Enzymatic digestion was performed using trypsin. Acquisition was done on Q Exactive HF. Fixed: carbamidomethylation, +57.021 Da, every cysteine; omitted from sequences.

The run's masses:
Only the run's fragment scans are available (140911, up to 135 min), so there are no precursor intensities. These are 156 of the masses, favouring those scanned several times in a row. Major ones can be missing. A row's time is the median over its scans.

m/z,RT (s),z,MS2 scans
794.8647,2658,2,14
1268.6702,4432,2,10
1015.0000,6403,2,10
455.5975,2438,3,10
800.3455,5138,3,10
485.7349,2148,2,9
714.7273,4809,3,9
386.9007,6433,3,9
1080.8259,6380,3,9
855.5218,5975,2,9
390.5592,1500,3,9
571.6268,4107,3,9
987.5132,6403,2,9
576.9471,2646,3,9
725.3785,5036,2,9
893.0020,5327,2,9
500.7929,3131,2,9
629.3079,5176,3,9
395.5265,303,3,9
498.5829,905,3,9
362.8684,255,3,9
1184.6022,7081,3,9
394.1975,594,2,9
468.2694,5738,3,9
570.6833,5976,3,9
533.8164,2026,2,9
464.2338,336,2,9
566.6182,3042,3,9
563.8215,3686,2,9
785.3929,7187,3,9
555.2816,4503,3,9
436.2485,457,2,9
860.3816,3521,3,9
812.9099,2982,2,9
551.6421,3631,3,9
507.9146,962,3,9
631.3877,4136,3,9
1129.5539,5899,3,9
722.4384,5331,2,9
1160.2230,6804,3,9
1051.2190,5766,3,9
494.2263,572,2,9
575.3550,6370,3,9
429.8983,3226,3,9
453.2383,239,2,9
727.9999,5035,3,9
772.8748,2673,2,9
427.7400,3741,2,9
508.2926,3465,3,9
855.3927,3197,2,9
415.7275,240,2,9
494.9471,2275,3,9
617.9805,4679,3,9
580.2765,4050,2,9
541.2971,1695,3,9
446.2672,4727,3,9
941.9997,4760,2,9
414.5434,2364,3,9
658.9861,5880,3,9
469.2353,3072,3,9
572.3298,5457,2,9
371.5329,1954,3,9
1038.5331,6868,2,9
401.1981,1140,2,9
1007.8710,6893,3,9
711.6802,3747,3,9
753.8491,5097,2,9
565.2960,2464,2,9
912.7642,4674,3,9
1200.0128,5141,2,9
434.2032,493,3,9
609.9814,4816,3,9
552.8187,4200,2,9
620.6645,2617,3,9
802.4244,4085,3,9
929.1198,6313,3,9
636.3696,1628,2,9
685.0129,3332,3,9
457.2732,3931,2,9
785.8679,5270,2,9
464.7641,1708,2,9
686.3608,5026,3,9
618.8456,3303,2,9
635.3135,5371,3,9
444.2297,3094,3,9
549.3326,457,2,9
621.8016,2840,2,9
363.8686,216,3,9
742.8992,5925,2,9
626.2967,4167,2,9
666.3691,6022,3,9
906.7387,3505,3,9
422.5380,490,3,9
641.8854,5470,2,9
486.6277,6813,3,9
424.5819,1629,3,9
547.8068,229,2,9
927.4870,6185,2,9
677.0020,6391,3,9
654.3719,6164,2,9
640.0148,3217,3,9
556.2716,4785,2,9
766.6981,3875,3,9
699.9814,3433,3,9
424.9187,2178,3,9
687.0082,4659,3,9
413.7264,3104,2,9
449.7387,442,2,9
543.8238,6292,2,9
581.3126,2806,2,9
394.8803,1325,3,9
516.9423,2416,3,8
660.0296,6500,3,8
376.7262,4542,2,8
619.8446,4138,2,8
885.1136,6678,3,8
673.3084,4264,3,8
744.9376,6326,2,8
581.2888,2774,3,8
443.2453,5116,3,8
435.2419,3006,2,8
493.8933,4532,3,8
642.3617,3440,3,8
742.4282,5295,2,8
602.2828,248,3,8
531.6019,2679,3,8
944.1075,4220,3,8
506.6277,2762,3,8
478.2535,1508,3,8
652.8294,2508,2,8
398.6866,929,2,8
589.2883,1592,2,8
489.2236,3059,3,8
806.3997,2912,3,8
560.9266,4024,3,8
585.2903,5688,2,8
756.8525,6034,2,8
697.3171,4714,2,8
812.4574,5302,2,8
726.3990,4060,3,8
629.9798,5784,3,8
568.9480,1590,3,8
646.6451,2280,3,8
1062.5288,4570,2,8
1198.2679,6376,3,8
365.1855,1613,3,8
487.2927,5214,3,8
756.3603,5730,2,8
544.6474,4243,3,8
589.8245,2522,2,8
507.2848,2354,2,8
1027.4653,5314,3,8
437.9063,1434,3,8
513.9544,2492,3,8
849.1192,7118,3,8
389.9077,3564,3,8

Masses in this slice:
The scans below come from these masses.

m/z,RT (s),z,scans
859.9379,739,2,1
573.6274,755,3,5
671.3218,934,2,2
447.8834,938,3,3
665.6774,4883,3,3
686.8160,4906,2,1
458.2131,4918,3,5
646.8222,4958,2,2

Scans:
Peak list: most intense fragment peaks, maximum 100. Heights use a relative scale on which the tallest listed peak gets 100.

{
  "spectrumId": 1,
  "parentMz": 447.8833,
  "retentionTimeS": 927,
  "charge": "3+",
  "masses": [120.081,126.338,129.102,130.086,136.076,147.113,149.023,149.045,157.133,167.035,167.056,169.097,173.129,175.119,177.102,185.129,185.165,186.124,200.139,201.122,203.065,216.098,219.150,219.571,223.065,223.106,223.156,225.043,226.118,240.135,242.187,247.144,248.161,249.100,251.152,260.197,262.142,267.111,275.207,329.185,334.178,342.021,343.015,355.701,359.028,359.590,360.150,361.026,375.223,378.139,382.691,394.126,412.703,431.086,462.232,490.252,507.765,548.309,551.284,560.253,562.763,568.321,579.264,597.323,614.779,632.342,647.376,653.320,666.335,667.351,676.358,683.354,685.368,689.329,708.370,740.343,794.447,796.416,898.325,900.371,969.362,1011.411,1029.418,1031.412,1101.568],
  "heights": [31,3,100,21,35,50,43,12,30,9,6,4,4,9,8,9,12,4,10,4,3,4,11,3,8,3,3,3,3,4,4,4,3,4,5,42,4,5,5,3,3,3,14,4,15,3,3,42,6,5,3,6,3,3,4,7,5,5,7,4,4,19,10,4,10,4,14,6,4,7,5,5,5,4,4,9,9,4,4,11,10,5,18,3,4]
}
First choice: LAKECSYDDIK
Est. probability: 0.99
Identified fragments: 129.10 y1-H2O, 130.09 y1-NH3, 136.08 Y immonium, 147.11 y1, 157.13 a2, 185.13 b2, 242.19 y2-H2O, 260.20 y2, 329.19 internal-AKE, 375.22 y3, 394.13 internal-YDD, 490.25 y4, 579.26 y9++, 614.78 y10++, 653.32 y5, 689.33 b6, 740.34 y6, 900.37 y7, 1011.41 y8-H2O, 1029.42 y8

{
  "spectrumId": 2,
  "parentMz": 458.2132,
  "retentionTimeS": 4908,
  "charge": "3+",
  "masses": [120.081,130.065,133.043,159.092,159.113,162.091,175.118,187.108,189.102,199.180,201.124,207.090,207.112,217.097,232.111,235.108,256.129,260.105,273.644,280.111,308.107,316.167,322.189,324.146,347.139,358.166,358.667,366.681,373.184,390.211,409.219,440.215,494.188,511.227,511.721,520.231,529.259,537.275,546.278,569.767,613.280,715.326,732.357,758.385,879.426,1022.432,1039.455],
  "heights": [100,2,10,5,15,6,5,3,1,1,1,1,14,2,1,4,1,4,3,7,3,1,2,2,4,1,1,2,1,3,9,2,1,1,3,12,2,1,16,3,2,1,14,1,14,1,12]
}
First choice: FSVCFWHSFR
Est. probability: 0.99
Identified fragments: 120.08 F immonium, 133.04 C(cam) immonium, 159.09 W immonium, 159.11 internal-SV-CO, 175.12 y1, 187.11 internal-SV, 207.11 a2, 217.10 b2-H2O, 232.11 internal-VC-CO, 235.11 b2, 260.11 internal-VC, 273.64 y4++, 280.11 internal-CF-CO, 308.11 internal-CF, 316.17 b3-H2O, 322.19 y2, 324.15 internal-WH, 347.14 internal-SVC, 358.17 y5-NH3++, 366.68 y5++, 409.22 y3, 440.22 y6++, 494.19 internal-CFW, 511.23 y7-H2O++, 511.72 y7-NH3++, 520.23 y7++, 546.28 y4, 569.77 y8++, 613.28 y9++, 715.33 y5-NH3, 732.36 y5, 879.43 y6, 1022.43 y7-NH3, 1039.46 y7

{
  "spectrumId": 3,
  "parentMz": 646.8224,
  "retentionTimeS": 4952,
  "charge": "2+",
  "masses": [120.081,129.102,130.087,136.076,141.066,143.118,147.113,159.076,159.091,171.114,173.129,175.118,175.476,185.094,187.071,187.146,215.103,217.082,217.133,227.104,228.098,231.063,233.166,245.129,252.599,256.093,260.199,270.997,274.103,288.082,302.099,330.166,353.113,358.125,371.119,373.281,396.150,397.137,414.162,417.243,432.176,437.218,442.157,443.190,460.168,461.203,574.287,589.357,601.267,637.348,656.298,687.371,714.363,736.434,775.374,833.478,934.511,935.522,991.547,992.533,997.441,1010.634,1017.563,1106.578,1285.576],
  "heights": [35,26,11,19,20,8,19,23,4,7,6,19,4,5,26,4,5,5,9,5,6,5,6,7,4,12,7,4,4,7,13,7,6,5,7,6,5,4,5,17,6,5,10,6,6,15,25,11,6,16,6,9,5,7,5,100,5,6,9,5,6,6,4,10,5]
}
First choice: not identified

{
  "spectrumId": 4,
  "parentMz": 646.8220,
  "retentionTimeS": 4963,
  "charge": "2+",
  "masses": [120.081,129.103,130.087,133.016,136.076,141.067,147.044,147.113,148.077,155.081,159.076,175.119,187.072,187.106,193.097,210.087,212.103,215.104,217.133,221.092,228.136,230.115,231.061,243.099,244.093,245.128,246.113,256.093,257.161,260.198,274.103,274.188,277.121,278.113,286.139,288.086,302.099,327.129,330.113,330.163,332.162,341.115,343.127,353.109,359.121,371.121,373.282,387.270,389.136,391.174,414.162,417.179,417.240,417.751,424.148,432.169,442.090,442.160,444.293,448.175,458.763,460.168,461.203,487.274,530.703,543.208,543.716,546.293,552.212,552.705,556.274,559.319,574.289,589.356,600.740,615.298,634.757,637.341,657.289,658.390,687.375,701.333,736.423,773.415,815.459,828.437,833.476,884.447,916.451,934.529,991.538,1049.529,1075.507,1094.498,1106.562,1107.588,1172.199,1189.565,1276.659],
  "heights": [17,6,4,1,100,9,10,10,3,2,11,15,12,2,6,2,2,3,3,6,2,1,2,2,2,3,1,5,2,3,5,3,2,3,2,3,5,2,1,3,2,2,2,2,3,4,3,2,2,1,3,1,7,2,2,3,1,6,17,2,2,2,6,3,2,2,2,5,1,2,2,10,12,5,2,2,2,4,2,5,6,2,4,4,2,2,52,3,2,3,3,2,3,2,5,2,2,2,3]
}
First choice: unassigned

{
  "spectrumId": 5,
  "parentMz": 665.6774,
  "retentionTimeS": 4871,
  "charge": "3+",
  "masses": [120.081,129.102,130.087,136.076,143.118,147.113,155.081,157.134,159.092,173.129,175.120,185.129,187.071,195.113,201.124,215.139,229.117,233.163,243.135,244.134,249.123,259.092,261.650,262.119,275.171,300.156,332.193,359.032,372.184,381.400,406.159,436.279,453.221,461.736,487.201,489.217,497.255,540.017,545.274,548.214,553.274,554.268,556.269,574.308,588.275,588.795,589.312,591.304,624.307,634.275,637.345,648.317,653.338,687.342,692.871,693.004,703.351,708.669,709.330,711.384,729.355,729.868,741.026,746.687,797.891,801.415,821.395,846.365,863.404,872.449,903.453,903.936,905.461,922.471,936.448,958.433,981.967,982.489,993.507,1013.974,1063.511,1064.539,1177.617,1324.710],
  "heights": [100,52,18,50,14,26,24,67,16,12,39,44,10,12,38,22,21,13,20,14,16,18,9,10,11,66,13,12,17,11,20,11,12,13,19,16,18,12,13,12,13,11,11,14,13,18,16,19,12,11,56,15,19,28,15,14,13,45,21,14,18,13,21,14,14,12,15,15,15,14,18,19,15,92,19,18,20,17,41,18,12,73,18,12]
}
First choice: LADLEEFIAAPNHADIQK
Est. probability: 0.99
Identified fragments: 120.08 F immonium, 129.10 y1-H2O, 130.09 y1-NH3, 147.11 y1, 157.13 a2, 185.13 b2, 243.14 y4-H2O++, 275.17 y2, 300.16 b3, 332.19 internal-FIA, 406.16 internal-EEF, 453.22 y8-NH3++, 461.74 y8++, 487.20 internal-DLEE, 497.26 y9++, 574.31 y5, 589.31 y11++, 711.38 y6, 905.46 y8-NH3, 922.47 y8, 993.51 y9, 1064.54 y10, 1177.62 y11, 1324.71 y12

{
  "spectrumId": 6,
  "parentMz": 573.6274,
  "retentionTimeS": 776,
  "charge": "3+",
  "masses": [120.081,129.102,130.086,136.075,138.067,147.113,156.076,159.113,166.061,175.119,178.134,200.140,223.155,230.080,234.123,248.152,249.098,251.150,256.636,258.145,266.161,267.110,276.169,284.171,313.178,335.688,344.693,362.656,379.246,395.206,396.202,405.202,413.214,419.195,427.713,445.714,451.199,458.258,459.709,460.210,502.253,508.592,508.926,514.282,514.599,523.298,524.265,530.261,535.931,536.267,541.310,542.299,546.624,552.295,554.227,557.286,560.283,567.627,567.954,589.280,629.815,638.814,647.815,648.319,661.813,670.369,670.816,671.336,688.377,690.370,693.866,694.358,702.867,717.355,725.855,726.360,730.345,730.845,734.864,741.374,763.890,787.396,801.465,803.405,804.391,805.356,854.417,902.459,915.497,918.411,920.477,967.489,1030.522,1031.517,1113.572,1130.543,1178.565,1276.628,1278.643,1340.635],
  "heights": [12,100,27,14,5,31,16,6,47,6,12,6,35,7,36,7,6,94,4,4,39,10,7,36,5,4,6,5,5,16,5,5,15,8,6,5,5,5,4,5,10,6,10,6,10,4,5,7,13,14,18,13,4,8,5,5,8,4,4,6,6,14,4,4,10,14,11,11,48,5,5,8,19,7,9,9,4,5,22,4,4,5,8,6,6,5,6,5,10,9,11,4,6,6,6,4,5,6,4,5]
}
First choice: LHKYM(ox)DNIFKEHK
Est. probability: 0.99
Identified fragments: 120.08 F immonium, 129.10 y1-H2O, 130.09 y1-NH3, 136.08 Y immonium, 147.11 y1, 223.16 a2, 249.10 internal-EH-H2O, 251.15 b2, 258.15 internal-KE, 266.16 y2-H2O, 267.11 internal-EH, 276.17 internal-FK, 284.17 y2, 335.69 y5-H2O++, 344.69 y5++, 379.25 b3, 395.21 y3-H2O, 413.21 y3, 451.20 b7-NH3++, 458.26 y7++, 459.71 b7++, 460.21 b7++ iso1, 523.30 y4-H2O, 535.93 y12+++, 536.27 y12+++ iso1, 541.31 y4, 542.30 b4, 552.30 parent-CH4SO+++, 554.23 internal-KYM(ox)D, 557.29 y9-CH4SO++, 567.63 parent-H2O+++, 567.95 parent-NH3+++, 589.28 y9++, 638.81 y10-CH4SO++, 661.81 y10-H2O++, 670.37 y5-H2O, 670.82 y10++, 671.34 b5-H2O, 688.38 y5, 702.87 y11-CH4SO++, 725.86 y11-H2O++, 726.36 y11-NH3++, 734.86 y11++, 801.47 y6, 803.41 y12++, 854.42 b7-CH4SO, 915.50 y7, 918.41 b7, 1030.52 y8, 1031.52 y8 iso1, 1113.57 y9-CH4SO, 1178.57 b9, 1276.63 y10-CH4SO, 1340.64 y10

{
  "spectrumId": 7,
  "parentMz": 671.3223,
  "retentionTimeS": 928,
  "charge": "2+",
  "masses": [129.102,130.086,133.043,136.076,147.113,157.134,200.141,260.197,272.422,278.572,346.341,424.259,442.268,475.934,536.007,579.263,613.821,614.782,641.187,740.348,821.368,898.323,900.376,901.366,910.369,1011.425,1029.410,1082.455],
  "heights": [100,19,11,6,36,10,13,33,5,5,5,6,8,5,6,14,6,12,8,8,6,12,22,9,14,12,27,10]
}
Same neutral mass as scan 1, at another charge and at about the same time. Recurring here: scan 1's y1, y2, y6, y7, y8, y9++ and y10++.
First choice: LAKECSYDDIK
Est. probability: 0.99
Identified fragments: 129.10 y1-H2O, 130.09 y1-NH3, 133.04 C(cam) immonium, 136.08 Y immonium, 147.11 y1, 157.13 a2, 200.14 internal-AK, 260.20 y2, 424.26 b4-H2O, 442.27 b4, 579.26 y9++, 614.78 y10++, 740.35 y6, 900.38 y7, 1011.43 y8-H2O, 1029.41 y8, 1082.46 b9

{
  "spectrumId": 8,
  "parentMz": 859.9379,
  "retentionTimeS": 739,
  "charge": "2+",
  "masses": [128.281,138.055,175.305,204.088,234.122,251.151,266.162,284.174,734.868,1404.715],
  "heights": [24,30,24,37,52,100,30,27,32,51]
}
The same neutral mass as scan 6, at another charge. Shared peaks include that scan's b2, y2 and y11++.
First choice: LHKYM(ox)DNIFKEHK
Est. probability: 0.60
Identified fragments: 251.15 b2, 266.16 y2-H2O, 284.17 y2, 734.87 y11++

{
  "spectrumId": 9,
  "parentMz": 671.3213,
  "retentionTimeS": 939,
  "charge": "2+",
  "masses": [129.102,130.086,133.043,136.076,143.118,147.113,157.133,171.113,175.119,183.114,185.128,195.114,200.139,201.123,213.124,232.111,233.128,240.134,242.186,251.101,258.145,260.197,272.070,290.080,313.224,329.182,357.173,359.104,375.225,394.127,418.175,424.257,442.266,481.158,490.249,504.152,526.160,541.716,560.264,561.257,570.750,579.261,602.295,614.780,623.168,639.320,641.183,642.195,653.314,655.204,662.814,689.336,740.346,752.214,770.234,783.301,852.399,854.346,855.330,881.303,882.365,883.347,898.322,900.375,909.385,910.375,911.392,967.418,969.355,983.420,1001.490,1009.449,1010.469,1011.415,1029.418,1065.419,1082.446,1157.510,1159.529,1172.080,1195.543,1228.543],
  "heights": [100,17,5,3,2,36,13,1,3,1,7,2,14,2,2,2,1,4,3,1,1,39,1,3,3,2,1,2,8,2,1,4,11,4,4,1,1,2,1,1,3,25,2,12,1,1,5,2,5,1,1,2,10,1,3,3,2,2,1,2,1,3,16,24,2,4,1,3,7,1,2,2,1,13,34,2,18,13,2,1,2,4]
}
The same neutral mass as scan 1, at another charge and at about the same time. The peaks in common include scan 1's y3, y4, y5, y6, y7, y8, y9++ and y10++.
First choice: LAKECSYDDIK
Est. probability: 0.99
Identified fragments: 129.10 y1-H2O, 130.09 y1-NH3, 133.04 C(cam) immonium, 136.08 Y immonium, 147.11 y1, 157.13 a2, 185.13 b2, 200.14 internal-AK, 240.13 internal-KE-H2O, 242.19 y2-H2O, 251.10 internal-SY, 258.15 internal-KE, 260.20 y2, 272.07 internal-EC-H2O, 290.08 internal-EC, 313.22 b3, 329.18 internal-AKE, 375.23 y3, 394.13 internal-YDD, 418.18 internal-KEC, 424.26 b4-H2O, 442.27 b4, 481.16 internal-SYDD, 490.25 y4, 526.16 internal-CSYD, 570.75 y9-NH3++, 579.26 y9++, 602.30 b5, 614.78 y10++, 653.31 y5, 662.81 parent-NH3++, 740.35 y6, 852.40 b7, 882.37 y7-H2O, 883.35 y7-NH3, 900.38 y7, 967.42 b8, 1011.42 y8-H2O, 1029.42 y8, 1065.42 b9-NH3, 1082.45 b9, 1157.51 y9, 1228.54 y10

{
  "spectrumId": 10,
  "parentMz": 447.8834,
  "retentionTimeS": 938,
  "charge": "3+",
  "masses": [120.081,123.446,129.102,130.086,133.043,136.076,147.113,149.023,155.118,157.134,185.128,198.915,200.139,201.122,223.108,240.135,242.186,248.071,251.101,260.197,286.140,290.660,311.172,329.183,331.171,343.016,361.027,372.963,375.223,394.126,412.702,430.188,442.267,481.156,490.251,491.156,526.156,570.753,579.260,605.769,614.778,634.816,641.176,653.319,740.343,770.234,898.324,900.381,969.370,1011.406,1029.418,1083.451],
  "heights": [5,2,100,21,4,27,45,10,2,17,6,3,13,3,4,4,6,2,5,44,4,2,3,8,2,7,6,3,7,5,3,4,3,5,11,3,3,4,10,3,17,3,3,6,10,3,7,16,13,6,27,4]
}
Same precursor as scan 1 and at about the same time. Shared peaks include that scan's y3, y4, y5, y6, y7, y8, y9++ and y10++.
First choice: LAKECSYDDIK
Est. probability: 0.99
Identified fragments: 129.10 y1-H2O, 130.09 y1-NH3, 133.04 C(cam) immonium, 136.08 Y immonium, 147.11 y1, 157.13 a2, 185.13 b2, 200.14 internal-AK, 223.11 internal-SY-CO, 242.19 y2-H2O, 248.07 internal-CS, 251.10 internal-SY, 260.20 y2, 311.17 internal-AKE-H2O, 329.18 internal-AKE, 375.22 y3, 394.13 internal-YDD, 442.27 b4, 481.16 internal-SYDD, 490.25 y4, 526.16 internal-CSYD, 579.26 y9++, 605.77 y10-H2O++, 614.78 y10++, 653.32 y5, 740.34 y6, 900.38 y7, 1011.41 y8-H2O, 1029.42 y8

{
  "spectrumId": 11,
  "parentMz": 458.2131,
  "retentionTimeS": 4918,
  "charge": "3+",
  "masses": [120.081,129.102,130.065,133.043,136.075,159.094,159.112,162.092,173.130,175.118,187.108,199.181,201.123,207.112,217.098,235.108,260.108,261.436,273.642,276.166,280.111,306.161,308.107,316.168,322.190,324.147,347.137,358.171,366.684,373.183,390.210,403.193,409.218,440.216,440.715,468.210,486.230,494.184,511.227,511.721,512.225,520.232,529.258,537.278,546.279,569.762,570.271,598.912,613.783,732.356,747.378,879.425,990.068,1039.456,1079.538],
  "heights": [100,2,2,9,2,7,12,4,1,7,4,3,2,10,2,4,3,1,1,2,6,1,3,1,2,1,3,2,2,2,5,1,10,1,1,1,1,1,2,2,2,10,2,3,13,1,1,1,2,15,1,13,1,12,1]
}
Same precursor as scan 2 and at about the same time. Shared peaks include that scan's y4++, y5, y5++, y6, y6++, y7, y7++ and y8++.
First choice: FSVCFWHSFR
Est. probability: 0.99
Identified fragments: 120.08 F immonium, 133.04 C(cam) immonium, 159.09 W immonium, 159.11 internal-SV-CO, 175.12 y1, 187.11 internal-SV, 207.11 a2, 217.10 b2-H2O, 235.11 b2, 260.11 internal-VC, 273.64 y4++, 280.11 internal-CF-CO, 308.11 internal-CF, 316.17 b3-H2O, 322.19 y2, 324.15 internal-WH, 347.14 internal-SVC, 358.17 y5-NH3++, 366.68 y5++, 409.22 y3, 440.22 y6++, 440.72 y6++ iso1, 494.18 internal-CFW, 511.23 y7-H2O++, 511.72 y7-NH3++, 512.23 y7-NH3++ iso1, 520.23 y7++, 529.26 y4-NH3, 546.28 y4, 569.76 y8++, 732.36 y5, 879.43 y6, 1039.46 y7

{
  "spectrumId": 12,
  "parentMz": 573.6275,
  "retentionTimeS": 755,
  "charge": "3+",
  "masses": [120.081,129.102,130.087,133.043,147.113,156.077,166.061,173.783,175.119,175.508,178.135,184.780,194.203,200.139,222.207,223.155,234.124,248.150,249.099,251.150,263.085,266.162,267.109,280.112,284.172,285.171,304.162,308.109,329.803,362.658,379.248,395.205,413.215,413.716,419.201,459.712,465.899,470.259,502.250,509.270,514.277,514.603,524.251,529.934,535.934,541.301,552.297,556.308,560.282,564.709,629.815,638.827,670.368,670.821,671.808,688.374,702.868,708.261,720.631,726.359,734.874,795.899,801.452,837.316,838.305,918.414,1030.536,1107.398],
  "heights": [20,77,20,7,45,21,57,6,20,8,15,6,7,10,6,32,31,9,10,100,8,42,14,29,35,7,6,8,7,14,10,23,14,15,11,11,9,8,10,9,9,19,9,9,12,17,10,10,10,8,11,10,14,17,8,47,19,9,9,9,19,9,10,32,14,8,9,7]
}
Same precursor as scan 6 and at about the same time. The peaks in common include that scan's y1, y2, y3, y5, y8, y10++, y11++ and y12+++.
First choice: LHKYM(ox)DNIFKEHK
Est. probability: 0.99
Identified fragments: 120.08 F immonium, 129.10 y1-H2O, 130.09 y1-NH3, 147.11 y1, 223.16 a2, 251.15 b2, 266.16 y2-H2O, 284.17 y2, 379.25 b3, 395.21 y3-H2O, 413.22 y3, 459.71 b7++, 535.93 y12+++, 552.30 parent-CH4SO+++, 670.37 y5-H2O, 670.82 y10++, 688.37 y5, 702.87 y11-CH4SO++, 726.36 y11-NH3++, 734.87 y11++, 918.41 b7, 1030.54 y8

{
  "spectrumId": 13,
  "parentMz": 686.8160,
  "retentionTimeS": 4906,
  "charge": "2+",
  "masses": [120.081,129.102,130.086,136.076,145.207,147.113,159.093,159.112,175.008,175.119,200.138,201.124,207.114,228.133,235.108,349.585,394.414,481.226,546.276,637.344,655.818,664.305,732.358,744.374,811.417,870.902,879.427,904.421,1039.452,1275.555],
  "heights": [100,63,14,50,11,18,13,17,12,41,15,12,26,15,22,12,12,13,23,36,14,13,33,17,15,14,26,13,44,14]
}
The same neutral mass as scan 11, at another charge and at about the same time. Shared peaks include that scan's b2, y1, y4, y5, y6 and y7.
First choice: FSVCFWHSFR
Est. probability: 0.99
Identified fragments: 120.08 F immonium, 159.09 W immonium, 175.12 y1, 207.11 a2, 235.11 b2, 546.28 y4, 732.36 y5, 879.43 y6, 1039.45 y7

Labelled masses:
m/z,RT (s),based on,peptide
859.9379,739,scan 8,LHKYM(ox)DNIFKEHK (uncertain)
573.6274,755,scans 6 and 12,LHKYM(ox)DNIFKEHK
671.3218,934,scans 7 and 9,LAKECSYDDIK
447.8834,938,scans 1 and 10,LAKECSYDDIK
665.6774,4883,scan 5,LADLEEFIAAPNHADIQK
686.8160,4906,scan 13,FSVCFWHSFR
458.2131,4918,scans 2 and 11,FSVCFWHSFR
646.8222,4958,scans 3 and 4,unassigned